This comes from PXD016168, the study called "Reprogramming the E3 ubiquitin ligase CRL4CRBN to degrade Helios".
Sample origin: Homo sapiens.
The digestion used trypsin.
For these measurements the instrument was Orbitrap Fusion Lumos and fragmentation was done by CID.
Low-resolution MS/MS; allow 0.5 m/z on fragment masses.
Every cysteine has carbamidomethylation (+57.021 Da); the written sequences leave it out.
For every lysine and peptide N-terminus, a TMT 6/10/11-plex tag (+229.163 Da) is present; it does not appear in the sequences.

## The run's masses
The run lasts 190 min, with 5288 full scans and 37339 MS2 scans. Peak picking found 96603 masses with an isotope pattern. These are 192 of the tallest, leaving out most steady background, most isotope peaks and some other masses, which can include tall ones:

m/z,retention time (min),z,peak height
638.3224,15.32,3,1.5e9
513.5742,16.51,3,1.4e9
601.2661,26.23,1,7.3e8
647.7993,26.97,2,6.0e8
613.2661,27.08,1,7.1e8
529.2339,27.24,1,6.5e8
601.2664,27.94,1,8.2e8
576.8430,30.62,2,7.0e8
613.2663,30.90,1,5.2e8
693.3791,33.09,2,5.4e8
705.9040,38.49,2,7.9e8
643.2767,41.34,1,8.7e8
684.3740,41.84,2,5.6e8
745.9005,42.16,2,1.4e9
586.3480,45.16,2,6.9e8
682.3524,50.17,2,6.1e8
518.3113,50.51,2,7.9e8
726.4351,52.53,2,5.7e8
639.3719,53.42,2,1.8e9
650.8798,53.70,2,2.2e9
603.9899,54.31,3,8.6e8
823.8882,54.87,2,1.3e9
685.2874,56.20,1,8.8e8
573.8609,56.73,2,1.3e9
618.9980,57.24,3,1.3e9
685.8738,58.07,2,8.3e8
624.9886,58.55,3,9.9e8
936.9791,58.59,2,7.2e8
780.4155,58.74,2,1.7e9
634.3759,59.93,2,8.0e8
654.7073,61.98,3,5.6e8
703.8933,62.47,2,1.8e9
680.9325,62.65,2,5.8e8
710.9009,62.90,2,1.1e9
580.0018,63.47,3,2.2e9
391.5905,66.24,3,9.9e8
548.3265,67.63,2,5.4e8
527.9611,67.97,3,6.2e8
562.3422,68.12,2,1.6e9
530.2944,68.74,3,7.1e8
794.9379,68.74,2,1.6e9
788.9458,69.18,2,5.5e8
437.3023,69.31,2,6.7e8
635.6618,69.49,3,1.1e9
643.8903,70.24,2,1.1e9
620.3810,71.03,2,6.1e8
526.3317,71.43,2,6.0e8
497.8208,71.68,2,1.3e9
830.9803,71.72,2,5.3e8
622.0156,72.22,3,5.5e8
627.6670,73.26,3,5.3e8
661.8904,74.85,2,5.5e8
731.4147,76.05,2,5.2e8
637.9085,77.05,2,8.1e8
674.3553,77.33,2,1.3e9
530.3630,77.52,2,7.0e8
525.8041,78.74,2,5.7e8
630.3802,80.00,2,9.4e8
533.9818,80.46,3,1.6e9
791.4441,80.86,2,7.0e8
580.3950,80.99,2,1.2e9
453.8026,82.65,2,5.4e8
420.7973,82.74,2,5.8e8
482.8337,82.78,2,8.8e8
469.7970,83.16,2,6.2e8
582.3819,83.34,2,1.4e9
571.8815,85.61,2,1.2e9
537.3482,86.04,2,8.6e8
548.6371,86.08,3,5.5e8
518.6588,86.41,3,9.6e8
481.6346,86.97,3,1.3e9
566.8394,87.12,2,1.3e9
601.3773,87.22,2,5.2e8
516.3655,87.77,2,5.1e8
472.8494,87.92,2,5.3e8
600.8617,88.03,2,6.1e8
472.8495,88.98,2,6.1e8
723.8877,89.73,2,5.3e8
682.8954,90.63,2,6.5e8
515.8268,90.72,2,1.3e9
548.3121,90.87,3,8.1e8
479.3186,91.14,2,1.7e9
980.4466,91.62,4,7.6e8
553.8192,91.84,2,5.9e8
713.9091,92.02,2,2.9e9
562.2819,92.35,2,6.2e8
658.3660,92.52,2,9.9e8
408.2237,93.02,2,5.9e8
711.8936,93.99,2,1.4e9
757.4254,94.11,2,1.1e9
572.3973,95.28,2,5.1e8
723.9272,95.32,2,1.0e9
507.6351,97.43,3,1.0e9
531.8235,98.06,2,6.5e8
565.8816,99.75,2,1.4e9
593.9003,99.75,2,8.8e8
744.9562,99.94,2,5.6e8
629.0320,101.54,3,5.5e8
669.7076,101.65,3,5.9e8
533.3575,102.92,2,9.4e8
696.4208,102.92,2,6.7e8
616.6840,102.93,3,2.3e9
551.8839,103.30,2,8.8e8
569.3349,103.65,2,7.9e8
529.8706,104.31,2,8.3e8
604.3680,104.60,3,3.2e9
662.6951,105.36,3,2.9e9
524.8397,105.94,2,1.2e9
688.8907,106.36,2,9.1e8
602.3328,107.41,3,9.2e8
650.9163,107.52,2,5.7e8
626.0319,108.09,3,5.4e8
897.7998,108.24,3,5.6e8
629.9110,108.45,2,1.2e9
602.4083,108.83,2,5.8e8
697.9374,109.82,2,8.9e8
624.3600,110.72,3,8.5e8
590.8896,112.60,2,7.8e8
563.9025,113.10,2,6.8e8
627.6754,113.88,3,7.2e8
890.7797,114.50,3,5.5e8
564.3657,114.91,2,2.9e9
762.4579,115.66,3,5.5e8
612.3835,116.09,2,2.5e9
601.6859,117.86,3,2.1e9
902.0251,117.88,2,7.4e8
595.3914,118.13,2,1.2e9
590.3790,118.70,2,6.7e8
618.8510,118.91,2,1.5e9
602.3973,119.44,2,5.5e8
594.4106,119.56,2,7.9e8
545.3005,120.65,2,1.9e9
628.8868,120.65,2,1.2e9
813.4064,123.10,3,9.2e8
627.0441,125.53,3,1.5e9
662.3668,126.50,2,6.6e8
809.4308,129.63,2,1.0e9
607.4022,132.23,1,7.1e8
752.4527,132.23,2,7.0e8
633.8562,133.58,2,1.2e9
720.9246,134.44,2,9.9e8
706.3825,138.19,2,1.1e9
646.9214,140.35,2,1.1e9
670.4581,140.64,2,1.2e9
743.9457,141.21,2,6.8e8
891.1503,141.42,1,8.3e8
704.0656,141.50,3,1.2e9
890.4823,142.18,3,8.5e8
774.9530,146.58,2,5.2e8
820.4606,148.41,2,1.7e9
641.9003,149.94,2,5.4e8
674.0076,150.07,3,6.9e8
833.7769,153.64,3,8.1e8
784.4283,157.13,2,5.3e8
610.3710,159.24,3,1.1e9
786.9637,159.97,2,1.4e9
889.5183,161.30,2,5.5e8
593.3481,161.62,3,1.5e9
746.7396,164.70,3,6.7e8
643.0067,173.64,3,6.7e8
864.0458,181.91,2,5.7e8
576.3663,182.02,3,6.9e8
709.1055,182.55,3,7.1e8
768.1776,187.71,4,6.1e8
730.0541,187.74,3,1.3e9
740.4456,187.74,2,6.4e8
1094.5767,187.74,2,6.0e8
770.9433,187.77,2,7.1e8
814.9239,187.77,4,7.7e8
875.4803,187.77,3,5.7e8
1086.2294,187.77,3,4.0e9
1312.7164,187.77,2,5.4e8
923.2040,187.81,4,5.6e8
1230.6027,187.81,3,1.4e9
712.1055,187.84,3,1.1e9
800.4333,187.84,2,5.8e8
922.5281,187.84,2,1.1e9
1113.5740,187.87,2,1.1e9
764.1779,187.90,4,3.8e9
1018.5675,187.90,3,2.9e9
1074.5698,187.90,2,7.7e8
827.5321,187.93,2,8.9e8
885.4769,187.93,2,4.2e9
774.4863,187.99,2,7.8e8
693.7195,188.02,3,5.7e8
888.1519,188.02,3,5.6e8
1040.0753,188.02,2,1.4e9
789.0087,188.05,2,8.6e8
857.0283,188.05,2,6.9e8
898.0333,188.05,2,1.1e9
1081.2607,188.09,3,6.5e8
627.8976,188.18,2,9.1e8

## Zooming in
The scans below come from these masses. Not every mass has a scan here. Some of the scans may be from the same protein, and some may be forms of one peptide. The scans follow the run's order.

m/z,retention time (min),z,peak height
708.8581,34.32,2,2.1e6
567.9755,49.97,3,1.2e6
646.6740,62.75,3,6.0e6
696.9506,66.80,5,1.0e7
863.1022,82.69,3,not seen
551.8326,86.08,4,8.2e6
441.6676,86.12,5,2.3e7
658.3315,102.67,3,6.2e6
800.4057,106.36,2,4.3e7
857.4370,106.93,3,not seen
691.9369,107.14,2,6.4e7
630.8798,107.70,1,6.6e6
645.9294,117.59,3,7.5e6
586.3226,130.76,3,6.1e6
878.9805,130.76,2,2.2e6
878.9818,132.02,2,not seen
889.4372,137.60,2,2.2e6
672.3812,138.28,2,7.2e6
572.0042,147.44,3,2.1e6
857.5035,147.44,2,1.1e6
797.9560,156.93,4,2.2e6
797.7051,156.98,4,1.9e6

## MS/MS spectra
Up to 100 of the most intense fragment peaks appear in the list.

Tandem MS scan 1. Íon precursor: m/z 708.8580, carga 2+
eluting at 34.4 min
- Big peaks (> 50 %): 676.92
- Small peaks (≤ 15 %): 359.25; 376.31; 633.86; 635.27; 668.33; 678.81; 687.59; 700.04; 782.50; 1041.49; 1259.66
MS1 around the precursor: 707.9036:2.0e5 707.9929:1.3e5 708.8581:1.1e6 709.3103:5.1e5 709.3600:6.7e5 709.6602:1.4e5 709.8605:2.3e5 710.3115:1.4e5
Suggested sequence: EM(ox)ENYEK
Match confidence: fairly confident, 90%
Source protein: THO complex subunit 7 (THOC7, Q6I9Y2)
What each peak is: 376.31 -> y(1)+ | 668.33 -> y(3)+ | 700.04 -> p-H2O++ | 782.50 -> y(4)+

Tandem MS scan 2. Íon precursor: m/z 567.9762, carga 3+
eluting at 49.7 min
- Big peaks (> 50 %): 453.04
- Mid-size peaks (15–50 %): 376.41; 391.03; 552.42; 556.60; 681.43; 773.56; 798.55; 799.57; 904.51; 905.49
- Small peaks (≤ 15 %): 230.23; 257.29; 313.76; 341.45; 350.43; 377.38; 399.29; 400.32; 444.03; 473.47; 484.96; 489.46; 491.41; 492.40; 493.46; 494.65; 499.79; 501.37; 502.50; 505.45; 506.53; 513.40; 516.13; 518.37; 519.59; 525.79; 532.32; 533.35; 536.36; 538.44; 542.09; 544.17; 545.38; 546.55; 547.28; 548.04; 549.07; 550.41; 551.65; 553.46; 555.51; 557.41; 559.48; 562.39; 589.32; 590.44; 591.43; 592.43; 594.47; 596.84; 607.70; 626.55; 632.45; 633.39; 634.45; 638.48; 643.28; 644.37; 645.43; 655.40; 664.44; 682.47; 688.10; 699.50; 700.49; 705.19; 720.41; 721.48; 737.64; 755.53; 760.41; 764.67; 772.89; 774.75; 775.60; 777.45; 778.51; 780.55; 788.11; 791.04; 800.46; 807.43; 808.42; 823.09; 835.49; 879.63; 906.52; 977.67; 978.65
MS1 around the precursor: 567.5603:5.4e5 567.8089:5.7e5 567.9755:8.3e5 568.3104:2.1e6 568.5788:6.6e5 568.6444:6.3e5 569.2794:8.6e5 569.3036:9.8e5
Suggested sequence: TGLPTVPSSAYSHR
Match confidence: confident, 99%
Source protein: Centrosome-associated protein ALMS1 (ALMS1, Q8TCU4)
What each peak is: 399.29 -> y(3)+ | 453.04 -> y(8)++ | 501.37 -> b(3)+ | 552.42 -> y(10)++ | 681.43 -> b(5)-H2O+ | 699.50 -> b(5)+ | 720.41 -> y(6)+ | 798.55 -> b(6)+ | 807.43 -> y(7)+ | 904.51 -> y(8)+

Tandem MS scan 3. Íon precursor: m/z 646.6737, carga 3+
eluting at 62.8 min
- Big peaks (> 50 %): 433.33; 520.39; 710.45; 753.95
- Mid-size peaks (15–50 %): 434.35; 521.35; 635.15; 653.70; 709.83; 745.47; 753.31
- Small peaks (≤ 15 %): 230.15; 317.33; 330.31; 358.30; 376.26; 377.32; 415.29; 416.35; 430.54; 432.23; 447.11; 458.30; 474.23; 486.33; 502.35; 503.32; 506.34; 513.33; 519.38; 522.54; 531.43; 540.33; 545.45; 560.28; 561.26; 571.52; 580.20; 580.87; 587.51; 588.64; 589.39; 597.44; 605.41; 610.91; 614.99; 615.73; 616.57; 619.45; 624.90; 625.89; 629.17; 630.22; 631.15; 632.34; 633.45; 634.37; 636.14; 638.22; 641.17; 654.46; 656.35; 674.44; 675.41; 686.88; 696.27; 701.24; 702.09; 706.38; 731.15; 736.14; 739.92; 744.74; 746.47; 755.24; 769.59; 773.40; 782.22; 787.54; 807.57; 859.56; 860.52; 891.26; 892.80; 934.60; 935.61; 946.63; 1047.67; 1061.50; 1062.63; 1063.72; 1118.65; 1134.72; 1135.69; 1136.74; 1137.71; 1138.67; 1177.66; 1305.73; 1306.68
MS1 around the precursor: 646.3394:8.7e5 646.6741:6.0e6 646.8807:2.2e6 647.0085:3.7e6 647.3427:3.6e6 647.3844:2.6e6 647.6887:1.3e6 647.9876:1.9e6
Suggested sequence: SVSEINSDDELSGK
Match confidence: confident, 99%
Source protein: TATA element modulatory factor (TMF1, P82094)
What each peak is: 358.30 -> y(1)-H2O+ | 376.26 -> y(1)+ | 377.32 -> y(1)+ 13C | 415.29 -> y(2)-H2O+ | 433.33 -> y(2)+ | 434.35 -> y(2)+ 13C | 502.35 -> y(3)-H2O+ | 520.39 -> y(3)+ | 521.35 -> y(3)+ 13C | 540.33 -> y(8)++ | 597.44 -> y(9)++ | 632.34 -> b(4)+ | 633.45 -> y(4)+ | 653.70 -> b(10)++ or y(10)++ | 745.47 -> b(5)+ | 746.47 -> b(5)+ 13C | 860.52 -> y(6)-NH3+ | 1305.73 -> b(10)+ | 1306.68 -> y(10)+

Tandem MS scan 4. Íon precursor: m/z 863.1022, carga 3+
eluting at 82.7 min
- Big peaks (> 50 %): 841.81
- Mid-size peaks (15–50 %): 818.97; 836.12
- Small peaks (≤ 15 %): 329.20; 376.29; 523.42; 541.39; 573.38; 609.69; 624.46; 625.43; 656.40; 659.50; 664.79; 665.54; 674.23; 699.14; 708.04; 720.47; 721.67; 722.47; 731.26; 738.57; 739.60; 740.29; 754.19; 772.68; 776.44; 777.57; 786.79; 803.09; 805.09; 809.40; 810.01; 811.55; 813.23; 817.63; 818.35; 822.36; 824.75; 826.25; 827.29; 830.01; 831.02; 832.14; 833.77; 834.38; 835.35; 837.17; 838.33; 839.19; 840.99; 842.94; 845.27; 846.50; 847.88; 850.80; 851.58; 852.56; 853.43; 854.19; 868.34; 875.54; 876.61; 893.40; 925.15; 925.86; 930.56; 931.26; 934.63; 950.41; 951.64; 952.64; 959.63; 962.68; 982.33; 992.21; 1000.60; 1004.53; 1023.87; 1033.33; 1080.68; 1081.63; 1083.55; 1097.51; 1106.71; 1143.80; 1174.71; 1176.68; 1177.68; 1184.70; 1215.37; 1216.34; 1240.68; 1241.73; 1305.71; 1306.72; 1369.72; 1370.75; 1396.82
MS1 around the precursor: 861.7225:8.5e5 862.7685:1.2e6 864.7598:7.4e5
Suggested sequence: ASQM(ox)IVSYDEHEVNNTFK picked at isotope +1
Match confidence: fairly confident, 90%
Source protein: Rap1 GTPase-activating protein 2 (RAP1GAP2, Q684P5)
What each peak is: 376.29 -> y(1)+ | 523.42 -> y(2)+ | 624.46 -> y(3)+ | 625.43 -> y(3)+ 13C | 738.57 -> y(4)+ | 739.60 -> y(4)+ 13C | 754.19 -> b(11)++ | 776.44 -> b(5)+ | 818.35 -> b(12)++ | 852.56 -> y(5)+ | 853.43 -> y(5)+ 13C | 875.54 -> b(6)+ | 925.15 -> b(14)++ | 951.64 -> y(6)+ | 952.64 -> y(6)+ 13C | 1080.68 -> y(7)+ | 1081.63 -> y(7)+ 13C | 1240.68 -> b(9)+ | 1369.72 -> b(10)+

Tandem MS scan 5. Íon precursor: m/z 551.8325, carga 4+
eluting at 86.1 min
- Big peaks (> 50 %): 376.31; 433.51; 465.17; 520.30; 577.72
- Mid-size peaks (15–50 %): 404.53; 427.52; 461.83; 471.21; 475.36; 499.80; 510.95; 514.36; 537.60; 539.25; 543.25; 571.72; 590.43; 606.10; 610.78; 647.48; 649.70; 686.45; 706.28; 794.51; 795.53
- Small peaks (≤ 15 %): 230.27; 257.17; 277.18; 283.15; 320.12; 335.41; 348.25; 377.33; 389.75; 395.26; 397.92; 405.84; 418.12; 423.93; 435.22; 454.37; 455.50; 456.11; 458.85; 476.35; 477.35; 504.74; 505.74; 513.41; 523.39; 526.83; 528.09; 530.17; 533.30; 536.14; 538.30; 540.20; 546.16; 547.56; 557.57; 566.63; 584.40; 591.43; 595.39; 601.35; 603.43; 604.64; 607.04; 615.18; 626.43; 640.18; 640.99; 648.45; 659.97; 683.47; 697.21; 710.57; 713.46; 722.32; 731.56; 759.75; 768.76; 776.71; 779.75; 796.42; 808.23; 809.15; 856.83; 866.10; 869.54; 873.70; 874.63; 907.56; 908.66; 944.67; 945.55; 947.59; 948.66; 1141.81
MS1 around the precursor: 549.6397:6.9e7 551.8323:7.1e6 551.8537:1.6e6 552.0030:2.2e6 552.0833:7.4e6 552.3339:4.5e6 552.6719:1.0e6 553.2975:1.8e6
Suggested sequence: LGLRPGIHHSLFGDVK
Match confidence: confident, 99%
Source protein: Melanoma-associated antigen D2 (MAGED2, Q9UNF1)
What each peak is: 376.31 -> y(1)+ | 377.33 -> y(1)+ 13C | 404.53 -> b(9)+++ | 433.51 -> b(10)+++ | 471.21 -> b(11)+++ | 475.36 -> y(2)+ | 476.35 -> y(2)+ 13C | 513.41 -> b(3)+ | 520.30 -> b(12)+++ | 537.60 -> b(8)++ | 539.25 -> b(13)+++ | 577.72 -> b(14)+++ | 590.43 -> y(3)+ | 591.43 -> y(3)+ 13C | 606.10 -> b(9)++ | 610.78 -> b(15)+++ | 647.48 -> y(4)+ | 648.45 -> y(4)+ 13C | 649.70 -> b(10)++ | 706.28 -> b(11)++ | 794.51 -> y(5)+ | 795.53 -> y(5)+ 13C | 907.56 -> y(6)+

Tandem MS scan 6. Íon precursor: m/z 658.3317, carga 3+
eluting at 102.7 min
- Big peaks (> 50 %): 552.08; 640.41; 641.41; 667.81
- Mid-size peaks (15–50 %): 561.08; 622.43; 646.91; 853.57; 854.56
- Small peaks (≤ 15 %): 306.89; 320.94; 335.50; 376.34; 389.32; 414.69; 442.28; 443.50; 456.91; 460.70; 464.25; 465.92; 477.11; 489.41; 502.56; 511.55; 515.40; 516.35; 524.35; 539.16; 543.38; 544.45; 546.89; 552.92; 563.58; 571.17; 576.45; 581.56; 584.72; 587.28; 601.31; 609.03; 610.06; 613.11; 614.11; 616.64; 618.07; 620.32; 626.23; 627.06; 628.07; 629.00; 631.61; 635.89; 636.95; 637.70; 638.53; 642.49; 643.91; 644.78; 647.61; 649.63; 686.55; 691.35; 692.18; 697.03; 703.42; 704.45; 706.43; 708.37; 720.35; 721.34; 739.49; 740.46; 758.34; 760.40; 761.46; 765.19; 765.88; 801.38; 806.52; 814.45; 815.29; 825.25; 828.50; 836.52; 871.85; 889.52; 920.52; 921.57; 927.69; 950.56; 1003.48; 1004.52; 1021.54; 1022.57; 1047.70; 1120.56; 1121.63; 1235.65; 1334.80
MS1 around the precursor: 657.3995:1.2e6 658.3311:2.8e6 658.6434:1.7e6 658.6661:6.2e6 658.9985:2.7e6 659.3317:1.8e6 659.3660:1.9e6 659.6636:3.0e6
Suggested sequence: unidentified

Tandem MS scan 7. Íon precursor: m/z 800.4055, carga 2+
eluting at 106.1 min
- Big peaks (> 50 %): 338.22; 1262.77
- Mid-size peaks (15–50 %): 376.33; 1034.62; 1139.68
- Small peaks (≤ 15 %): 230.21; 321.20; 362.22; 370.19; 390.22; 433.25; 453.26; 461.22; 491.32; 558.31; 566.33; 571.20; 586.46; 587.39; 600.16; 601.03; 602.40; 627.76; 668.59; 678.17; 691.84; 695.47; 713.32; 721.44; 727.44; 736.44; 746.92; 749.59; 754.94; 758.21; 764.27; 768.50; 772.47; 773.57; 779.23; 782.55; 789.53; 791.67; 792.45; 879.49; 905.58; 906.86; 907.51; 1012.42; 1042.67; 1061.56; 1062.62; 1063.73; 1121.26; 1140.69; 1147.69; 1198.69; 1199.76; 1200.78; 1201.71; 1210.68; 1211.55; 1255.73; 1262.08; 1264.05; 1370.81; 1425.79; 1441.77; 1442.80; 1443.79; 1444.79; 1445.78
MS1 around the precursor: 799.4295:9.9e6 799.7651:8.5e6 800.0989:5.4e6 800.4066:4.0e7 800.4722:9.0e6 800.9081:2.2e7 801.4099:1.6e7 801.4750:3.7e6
Suggested sequence: CAPYALELDYR
Match confidence: confident, 99%
Source protein: 2',5'-phosphodiesterase 12 (PDE12, Q6L8Q7)
What each peak is: 321.20 -> y(2)-NH3+ | 338.22 -> y(2)+ | 362.22 -> a(1)+ | 390.22 -> b(1)+ | 433.25 -> a(2)+ | 453.26 -> y(3)+ | 461.22 -> b(2)+ | 566.33 -> y(4)+ | 721.44 -> b(4)+ | 791.67 -> p-H2O++ | 792.45 -> b(5)+ | 879.49 -> y(7)+ | 905.58 -> b(6)+ | 1034.62 -> b(7)+ | 1139.68 -> y(9)+ | 1140.69 -> y(9)+ 13C | 1147.69 -> b(8)+ | 1210.68 -> y(10)+ | 1211.55 -> y(10)+ 13C | 1262.77 -> b(9)+ | 1425.79 -> b(10)+

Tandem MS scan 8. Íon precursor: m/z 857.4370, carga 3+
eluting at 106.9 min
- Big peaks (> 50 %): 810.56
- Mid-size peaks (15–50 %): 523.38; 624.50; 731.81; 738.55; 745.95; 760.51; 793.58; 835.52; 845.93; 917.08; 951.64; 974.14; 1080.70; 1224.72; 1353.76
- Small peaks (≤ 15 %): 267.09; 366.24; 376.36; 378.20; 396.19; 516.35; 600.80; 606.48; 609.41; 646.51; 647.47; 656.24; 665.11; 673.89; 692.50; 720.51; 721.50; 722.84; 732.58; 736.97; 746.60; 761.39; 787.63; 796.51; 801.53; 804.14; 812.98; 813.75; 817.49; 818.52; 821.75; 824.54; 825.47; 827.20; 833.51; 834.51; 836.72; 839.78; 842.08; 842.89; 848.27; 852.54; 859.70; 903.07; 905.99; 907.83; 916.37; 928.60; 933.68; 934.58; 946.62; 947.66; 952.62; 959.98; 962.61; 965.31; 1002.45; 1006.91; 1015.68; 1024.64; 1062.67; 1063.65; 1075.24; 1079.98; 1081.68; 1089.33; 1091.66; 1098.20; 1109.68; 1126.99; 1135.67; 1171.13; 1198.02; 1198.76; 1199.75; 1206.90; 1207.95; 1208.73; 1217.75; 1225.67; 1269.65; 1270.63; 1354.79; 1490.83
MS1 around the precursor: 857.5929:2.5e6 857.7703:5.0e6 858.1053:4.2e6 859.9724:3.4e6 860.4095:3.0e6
Suggested sequence: ASQMIVSYDEHEVNNTFK
Match confidence: confident, 99%
Source protein: Rap1 GTPase-activating protein 2 (RAP1GAP2, Q684P5)
What each peak is: 376.36 -> y(1)+ | 516.35 -> b(3)+ | 523.38 -> y(2)+ | 606.48 -> y(3)-H2O+ | 609.41 -> y(8)++ | 624.50 -> y(3)+ | 647.47 -> b(4)+ | 665.11 -> y(9)-H2O++ | 673.89 -> y(9)++ | 720.51 -> y(4)-H2O+ | 721.50 -> y(4)-NH3+ | 731.81 -> y(10)++ | 738.55 -> y(4)+ | 745.95 -> b(11)++ | 760.51 -> b(5)+ | 761.39 -> b(5)+ 13C | 810.56 -> b(12)++ | 812.98 -> y(11)++ | 835.52 -> y(5)-NH3+ | 852.54 -> y(5)+ | 859.70 -> b(6)+ | 905.99 -> y(13)++ | 917.08 -> b(14)++ | 928.60 -> b(7)-H2O+ | 934.58 -> y(6)-NH3+ | 946.62 -> b(7)+ | 947.66 -> b(7)+ 13C | 951.64 -> y(6)+ | 952.62 -> y(6)+ 13C | 962.61 -> y(14)++ | 974.14 -> b(15)++ | 1015.68 -> b(16)-H2O++ | 1024.64 -> b(16)++ | 1062.67 -> y(7)-H2O+ | 1063.65 -> y(7)-NH3+ | 1080.70 -> y(7)+ | 1091.66 -> b(8)-H2O+ | 1098.20 -> b(17)++ | 1109.68 -> b(8)+ | 1135.67 -> y(17)++ | 1199.75 -> y(8)-H2O+ | 1217.75 -> y(8)+ | 1224.72 -> b(9)+ | 1225.67 -> b(9)+ 13C | 1353.76 -> b(10)+ | 1354.79 -> b(10)+ 13C | 1490.83 -> b(11)+

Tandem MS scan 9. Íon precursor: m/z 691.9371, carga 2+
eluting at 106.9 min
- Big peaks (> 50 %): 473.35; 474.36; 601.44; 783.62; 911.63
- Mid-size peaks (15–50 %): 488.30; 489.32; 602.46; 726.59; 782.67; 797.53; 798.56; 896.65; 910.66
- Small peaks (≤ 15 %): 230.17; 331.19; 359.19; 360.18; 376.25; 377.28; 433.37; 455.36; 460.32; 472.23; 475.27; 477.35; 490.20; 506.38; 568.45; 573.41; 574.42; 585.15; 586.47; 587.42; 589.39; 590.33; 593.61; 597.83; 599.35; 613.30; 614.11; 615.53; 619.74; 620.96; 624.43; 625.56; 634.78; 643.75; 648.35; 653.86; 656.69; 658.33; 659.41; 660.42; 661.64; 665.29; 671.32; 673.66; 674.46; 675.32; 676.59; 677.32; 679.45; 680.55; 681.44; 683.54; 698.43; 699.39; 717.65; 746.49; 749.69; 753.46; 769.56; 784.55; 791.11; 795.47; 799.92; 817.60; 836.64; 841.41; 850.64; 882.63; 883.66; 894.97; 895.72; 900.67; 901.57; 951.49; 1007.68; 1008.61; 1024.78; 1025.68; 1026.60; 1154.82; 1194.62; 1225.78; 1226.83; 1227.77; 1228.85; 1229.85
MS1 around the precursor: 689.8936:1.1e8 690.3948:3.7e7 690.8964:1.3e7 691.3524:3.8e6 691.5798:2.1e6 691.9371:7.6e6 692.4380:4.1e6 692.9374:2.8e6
Suggested sequence: EELPVIPK
Match confidence: confident, 99%
Source protein: Coiled-coil domain-containing protein 86 (CCDC86, Q9H6F5)
What each peak is: 331.19 -> a(1)+ | 359.19 -> b(1)+ | 360.18 -> b(1)+ 13C | 376.25 -> y(1)+ | 377.28 -> y(1)+ 13C | 460.32 -> a(2)+ | 473.35 -> y(2)+ | 488.30 -> b(2)+ | 573.41 -> a(3)+ | 586.47 -> y(3)+ | 601.44 -> b(3)+ | 680.55 -> b(4)-H2O+ | 769.56 -> a(5)+ | 782.67 -> y(5)+ | 797.53 -> b(5)+ | 882.63 -> a(6)+ | 895.72 -> y(6)+ | 910.66 -> b(6)+

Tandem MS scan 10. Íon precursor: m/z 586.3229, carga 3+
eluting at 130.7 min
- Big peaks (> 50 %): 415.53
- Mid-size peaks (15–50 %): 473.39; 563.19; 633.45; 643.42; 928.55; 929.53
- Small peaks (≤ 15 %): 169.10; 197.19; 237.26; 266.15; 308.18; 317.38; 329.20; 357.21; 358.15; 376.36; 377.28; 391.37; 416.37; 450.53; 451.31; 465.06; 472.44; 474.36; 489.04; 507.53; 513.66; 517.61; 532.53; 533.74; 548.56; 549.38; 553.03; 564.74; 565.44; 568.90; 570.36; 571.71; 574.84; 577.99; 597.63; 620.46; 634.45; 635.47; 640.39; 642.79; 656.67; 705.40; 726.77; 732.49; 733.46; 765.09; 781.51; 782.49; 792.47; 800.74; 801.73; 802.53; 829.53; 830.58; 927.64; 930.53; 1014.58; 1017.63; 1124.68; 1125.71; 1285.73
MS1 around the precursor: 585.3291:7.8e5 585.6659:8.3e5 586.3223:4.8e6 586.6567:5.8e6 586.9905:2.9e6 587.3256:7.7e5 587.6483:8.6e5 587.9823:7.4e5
Suggested sequence: YIM(ox)AGFPVCPK
Match confidence: confident, 99%
Source protein: 2',5'-phosphodiesterase 12 (PDE12, Q6L8Q7)
What each peak is: 237.26 -> y(2)++ | 317.38 -> y(3)++ | 376.36 -> y(1)+ | 377.28 -> y(1)+ 13C | 391.37 -> b(5)++ | 415.53 -> y(5)++ | 465.06 -> b(6)++ | 473.39 -> y(2)+ | 474.36 -> y(2)+ 13C | 489.04 -> y(6)++ | 513.66 -> b(7)++ | 563.19 -> b(8)++ | 633.45 -> y(3)+ | 642.79 -> b(9)++ | 732.49 -> y(4)+ | 733.46 -> y(4)+ 13C | 781.51 -> b(5)+ | 829.53 -> y(5)+ | 928.55 -> b(6)+ | 1124.68 -> b(8)+

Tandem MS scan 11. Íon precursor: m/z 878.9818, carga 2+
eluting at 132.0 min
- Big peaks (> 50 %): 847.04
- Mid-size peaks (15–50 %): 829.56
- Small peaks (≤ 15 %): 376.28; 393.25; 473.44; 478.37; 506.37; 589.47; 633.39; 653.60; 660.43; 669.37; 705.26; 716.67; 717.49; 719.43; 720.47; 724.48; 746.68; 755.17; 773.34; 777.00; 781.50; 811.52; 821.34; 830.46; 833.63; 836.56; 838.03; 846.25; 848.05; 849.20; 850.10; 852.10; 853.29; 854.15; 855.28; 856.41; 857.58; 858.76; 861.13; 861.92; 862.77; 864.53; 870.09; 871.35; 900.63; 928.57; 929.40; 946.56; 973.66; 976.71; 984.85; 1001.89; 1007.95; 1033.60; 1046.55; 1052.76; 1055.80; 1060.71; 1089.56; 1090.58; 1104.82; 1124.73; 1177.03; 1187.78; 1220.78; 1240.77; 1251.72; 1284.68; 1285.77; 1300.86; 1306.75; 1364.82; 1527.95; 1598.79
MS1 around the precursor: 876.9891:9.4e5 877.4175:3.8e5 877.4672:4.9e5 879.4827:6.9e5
The same neutral mass as scan 10, in a different charge state. The peaks in common include that scan's b(5)+, b(6)+, b(8)+, y(2)+, y(3)+ and y(5)+.
Suggested sequence: YIM(ox)AGFPVCPK
Match confidence: confident, 99%
Source protein: 2',5'-phosphodiesterase 12 (PDE12, Q6L8Q7)
What each peak is: 393.25 -> b(1)+ | 473.44 -> y(2)+ | 633.39 -> y(3)+ | 781.50 -> b(5)+ | 829.56 -> y(5)+ | 830.46 -> y(5)+ 13C | 870.09 -> p-H2O++ | 928.57 -> b(6)+ | 929.40 -> b(6)+ 13C | 1033.60 -> y(7)+ | 1104.82 -> y(8)+ | 1124.73 -> b(8)+ | 1284.68 -> b(9)+ | 1285.77 -> b(9)+ 13C

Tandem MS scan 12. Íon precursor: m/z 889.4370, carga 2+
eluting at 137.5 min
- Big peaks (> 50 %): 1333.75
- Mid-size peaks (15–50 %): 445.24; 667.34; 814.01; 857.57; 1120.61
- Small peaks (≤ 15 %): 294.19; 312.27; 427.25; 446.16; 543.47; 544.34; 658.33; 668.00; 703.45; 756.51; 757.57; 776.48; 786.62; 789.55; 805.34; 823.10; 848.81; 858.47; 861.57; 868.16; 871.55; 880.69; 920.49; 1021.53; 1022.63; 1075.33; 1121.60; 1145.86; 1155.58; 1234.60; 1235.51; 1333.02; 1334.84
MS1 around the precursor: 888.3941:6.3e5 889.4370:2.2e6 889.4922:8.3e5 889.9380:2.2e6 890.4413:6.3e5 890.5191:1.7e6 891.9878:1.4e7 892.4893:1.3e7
Suggested sequence: EALCGCTVNVPTLD
Match confidence: confident, 99%
Source protein: DnaJ homolog subfamily B member 1 (DNAJB1, P25685)
What each peak is: 427.25 -> y(4)-H2O+ | 445.24 -> y(4)+ | 446.16 -> y(4)+ 13C | 544.34 -> y(5)+ | 658.33 -> y(6)+ | 757.57 -> y(7)+ | 920.49 -> b(6)+ | 1021.53 -> b(7)+ | 1120.61 -> b(8)+ | 1121.60 -> b(8)+ 13C | 1234.60 -> b(9)+ | 1333.75 -> b(10)+ | 1334.84 -> b(10)+ 13C

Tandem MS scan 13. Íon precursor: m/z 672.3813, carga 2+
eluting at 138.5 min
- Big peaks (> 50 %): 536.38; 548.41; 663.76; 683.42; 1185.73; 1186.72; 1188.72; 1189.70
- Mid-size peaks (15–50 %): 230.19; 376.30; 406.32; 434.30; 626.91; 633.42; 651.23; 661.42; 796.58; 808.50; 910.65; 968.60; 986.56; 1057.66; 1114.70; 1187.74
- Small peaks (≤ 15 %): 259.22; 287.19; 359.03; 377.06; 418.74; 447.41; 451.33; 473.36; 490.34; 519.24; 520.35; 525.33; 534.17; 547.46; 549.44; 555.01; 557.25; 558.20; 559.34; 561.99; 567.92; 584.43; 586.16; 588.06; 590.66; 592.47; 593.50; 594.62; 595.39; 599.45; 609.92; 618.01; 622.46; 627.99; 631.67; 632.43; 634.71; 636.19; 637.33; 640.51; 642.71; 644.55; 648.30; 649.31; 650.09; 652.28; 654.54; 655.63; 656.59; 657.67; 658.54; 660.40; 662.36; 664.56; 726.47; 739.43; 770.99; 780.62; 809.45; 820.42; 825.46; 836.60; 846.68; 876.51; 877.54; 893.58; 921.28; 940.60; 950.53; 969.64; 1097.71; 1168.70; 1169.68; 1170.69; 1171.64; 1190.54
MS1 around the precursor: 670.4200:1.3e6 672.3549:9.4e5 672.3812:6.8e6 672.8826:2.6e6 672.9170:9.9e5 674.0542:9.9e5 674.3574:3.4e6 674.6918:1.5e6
Suggested sequence: GFNLFCK
Match confidence: confident, 99%
Source protein: Protein mono-ADP-ribosyltransferase PARP9 (PARP9, Q8IXQ6)
What each peak is: 259.22 -> a(1)+ | 287.19 -> b(1)+ | 376.30 -> y(1)+ | 406.32 -> a(2)+ | 434.30 -> b(2)+ | 520.35 -> a(3)+ | 536.38 -> y(2)+ | 548.41 -> b(3)+ | 549.44 -> b(3)+ 13C | 633.42 -> a(4)+ | 661.42 -> b(4)+ | 662.36 -> b(4)+ 13C | 663.76 -> p-H2O++ | 683.42 -> y(3)+ | 796.58 -> y(4)+ | 808.50 -> b(5)+ | 809.45 -> b(5)+ 13C | 893.58 -> y(5)-NH3+ | 910.65 -> y(5)+ | 940.60 -> a(6)+ | 950.53 -> b(6)-H2O+ | 968.60 -> b(6)+ | 969.64 -> b(6)+ 13C | 1057.66 -> y(6)+

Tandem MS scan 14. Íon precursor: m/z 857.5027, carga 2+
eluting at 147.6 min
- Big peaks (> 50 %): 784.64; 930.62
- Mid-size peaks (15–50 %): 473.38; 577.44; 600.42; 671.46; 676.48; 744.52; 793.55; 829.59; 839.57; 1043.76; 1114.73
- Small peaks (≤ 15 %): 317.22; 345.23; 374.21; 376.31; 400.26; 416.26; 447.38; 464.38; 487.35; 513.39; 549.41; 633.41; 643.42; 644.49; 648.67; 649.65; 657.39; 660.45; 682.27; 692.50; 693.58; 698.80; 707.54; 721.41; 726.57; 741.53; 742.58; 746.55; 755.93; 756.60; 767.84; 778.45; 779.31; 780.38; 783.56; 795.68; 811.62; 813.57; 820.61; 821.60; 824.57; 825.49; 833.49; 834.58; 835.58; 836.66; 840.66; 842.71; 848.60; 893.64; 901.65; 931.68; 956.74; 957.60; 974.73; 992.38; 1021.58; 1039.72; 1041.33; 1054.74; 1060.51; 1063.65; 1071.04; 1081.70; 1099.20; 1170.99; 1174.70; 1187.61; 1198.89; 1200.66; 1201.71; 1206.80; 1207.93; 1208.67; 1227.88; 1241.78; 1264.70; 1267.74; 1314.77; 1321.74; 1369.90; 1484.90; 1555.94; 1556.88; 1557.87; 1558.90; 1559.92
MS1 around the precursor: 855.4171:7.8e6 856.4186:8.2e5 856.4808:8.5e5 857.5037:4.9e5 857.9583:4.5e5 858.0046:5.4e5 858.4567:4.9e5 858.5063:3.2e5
Suggested sequence: DAALALPSLCPK
Match confidence: confident, 99%
Source protein: Transcription regulator protein BACH1 (BACH1, O14867)
What each peak is: 317.22 -> a(1)+ | 345.23 -> b(1)+ | 376.31 -> y(1)+ | 416.26 -> b(2)+ | 473.38 -> y(2)+ | 487.35 -> b(3)+ | 600.42 -> b(4)+ | 633.41 -> y(3)+ | 643.42 -> a(5)+ | 671.46 -> b(5)+ | 676.48 -> y(11)-H2O++ | 746.55 -> y(4)+ | 756.60 -> a(6)+ | 784.64 -> b(6)+ | 833.49 -> y(5)+ | 834.58 -> y(5)+ 13C | 848.60 -> p-H2O++ | 930.62 -> y(6)+ | 931.68 -> y(6)+ 13C | 1043.76 -> y(7)+ | 1063.65 -> b(9)-H2O+ | 1081.70 -> b(9)+ | 1114.73 -> y(8)+ | 1227.88 -> y(9)+ | 1241.78 -> b(10)+ | 1369.90 -> y(11)+

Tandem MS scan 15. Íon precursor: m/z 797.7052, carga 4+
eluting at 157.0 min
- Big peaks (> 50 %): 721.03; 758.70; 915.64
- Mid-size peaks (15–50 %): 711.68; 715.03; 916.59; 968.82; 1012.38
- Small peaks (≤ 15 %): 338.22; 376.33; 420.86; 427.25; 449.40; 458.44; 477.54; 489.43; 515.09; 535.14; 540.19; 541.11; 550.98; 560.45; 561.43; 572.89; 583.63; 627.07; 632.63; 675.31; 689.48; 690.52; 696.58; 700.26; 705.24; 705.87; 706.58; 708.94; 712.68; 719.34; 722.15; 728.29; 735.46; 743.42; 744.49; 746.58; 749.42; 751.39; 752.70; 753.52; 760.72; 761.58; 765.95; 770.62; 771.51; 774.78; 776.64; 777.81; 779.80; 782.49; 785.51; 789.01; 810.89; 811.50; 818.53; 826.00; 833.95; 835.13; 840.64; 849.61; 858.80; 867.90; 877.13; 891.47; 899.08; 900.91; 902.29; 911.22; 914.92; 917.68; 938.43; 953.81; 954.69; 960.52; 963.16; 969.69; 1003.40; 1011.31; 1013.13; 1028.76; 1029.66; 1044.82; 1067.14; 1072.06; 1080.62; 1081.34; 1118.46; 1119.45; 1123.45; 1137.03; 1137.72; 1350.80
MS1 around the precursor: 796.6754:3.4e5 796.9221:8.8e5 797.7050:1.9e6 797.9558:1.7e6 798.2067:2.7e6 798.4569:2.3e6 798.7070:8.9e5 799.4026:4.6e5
Suggested sequence: GKPVIFYQQTLSDSHLPEEALK
Match confidence: confident, 99%
Source protein: Centrosome-associated protein ALMS1 (ALMS1, Q8TCU4)
What each peak is: 376.33 -> y(1)+ | 489.43 -> y(2)+ | 550.98 -> b(6)++ | 560.45 -> y(3)+ | 561.43 -> y(3)+ 13C | 689.48 -> y(4)+ | 690.52 -> y(4)+ 13C | 721.03 -> b(15)+++ | 758.70 -> b(16)+++ | 760.72 -> b(9)++ | 877.13 -> b(19)+++ | 899.08 -> y(14)++ | 900.91 -> b(20)+++ | 911.22 -> b(12)++ | 915.64 -> y(6)+ | 916.59 -> y(6)+ 13C | 968.82 -> b(13)++ | 1003.40 -> b(14)-H2O++ | 1012.38 -> b(14)++ | 1028.76 -> y(7)+ | 1029.66 -> y(7)+ 13C | 1044.82 -> y(16)++ | 1080.62 -> b(15)++

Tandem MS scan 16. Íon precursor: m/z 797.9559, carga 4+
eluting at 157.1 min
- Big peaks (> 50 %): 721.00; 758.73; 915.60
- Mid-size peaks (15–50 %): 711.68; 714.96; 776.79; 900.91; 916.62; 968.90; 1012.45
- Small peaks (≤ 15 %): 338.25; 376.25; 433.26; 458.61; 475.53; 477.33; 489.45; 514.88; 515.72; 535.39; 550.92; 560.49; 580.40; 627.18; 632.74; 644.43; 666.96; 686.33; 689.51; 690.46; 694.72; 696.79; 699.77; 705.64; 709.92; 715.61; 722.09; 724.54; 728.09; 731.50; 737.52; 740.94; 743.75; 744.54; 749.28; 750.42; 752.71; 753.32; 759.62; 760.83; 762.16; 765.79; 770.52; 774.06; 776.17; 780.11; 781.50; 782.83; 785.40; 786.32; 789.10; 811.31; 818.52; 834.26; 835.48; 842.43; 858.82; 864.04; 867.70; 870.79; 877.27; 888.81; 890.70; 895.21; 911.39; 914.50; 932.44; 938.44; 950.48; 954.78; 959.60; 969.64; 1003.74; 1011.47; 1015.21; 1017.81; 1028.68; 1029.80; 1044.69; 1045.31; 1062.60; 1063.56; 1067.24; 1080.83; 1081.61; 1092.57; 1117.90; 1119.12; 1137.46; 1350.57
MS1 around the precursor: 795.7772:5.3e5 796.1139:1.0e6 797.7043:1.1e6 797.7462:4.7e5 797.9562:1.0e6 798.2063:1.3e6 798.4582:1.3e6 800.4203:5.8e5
Suggested sequence: GKPVIFYQQTLSDSHLPEEALK picked at isotope +1
Match confidence: fairly confident, 95%
Source protein: Centrosome-associated protein ALMS1 (ALMS1, Q8TCU4)
What each peak is: 376.25 -> y(1)+ | 489.45 -> y(2)+ | 560.49 -> y(3)+ | 627.18 -> y(9)++ | 644.43 -> b(2)+ | 689.51 -> y(4)+ | 690.46 -> y(4)+ 13C | 721.00 -> b(15)+++ | 758.73 -> b(16)+++ | 818.52 -> y(5)+ | 900.91 -> b(20)+++ | 915.60 -> y(6)+ | 916.62 -> y(6)+ 13C | 968.90 -> b(13)++ | 1012.45 -> b(14)++ | 1028.68 -> y(7)+ | 1029.80 -> y(7)+ 13C | 1137.46 -> b(16)++

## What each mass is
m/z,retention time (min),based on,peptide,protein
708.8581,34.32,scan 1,EM(ox)ENYEK,THOC7
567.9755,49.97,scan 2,TGLPTVPSSAYSHR,ALMS1
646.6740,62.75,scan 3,SVSEINSDDELSGK,TMF1
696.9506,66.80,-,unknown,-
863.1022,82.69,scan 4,ASQM(ox)IVSYDEHEVNNTFK picked at isotope +1,RAP1GAP2
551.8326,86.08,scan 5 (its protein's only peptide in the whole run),LGLRPGIHHSLFGDVK,MAGED2 (rests on one peptide)
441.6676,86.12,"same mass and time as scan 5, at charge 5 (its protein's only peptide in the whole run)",LGLRPGIHHSLFGDVK,MAGED2 (rests on one peptide)
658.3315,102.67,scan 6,unknown,-
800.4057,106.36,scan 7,CAPYALELDYR,PDE12
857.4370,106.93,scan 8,ASQMIVSYDEHEVNNTFK,RAP1GAP2
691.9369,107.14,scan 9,EELPVIPK,CCDC86
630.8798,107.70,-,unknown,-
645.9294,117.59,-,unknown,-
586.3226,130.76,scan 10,YIM(ox)AGFPVCPK,PDE12
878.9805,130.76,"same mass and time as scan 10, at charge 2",YIM(ox)AGFPVCPK,PDE12
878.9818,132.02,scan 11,YIM(ox)AGFPVCPK,PDE12
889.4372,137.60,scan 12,EALCGCTVNVPTLD,DNAJB1
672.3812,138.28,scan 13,GFNLFCK,PARP9
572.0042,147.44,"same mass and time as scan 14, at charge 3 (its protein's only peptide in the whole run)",DAALALPSLCPK,BACH1 (rests on one peptide)
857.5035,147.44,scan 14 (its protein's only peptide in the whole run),DAALALPSLCPK,BACH1 (rests on one peptide)
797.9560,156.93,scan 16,GKPVIFYQQTLSDSHLPEEALK picked at isotope +1,ALMS1
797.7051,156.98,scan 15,GKPVIFYQQTLSDSHLPEEALK,ALMS1

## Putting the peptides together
- Scans 2, 15 and 16: 2 peptides of Centrosome-associated protein ALMS1 (ALMS1, Q8TCU4). These scans cover residues 801-814 and 1669-1690 of its 4168 residues.
- Scans 7, 10 and 11: 2 peptides of 2',5'-phosphodiesterase 12 (PDE12, Q6L8Q7). These scans cover residues 172-182 and 321-331 of its 609 residues.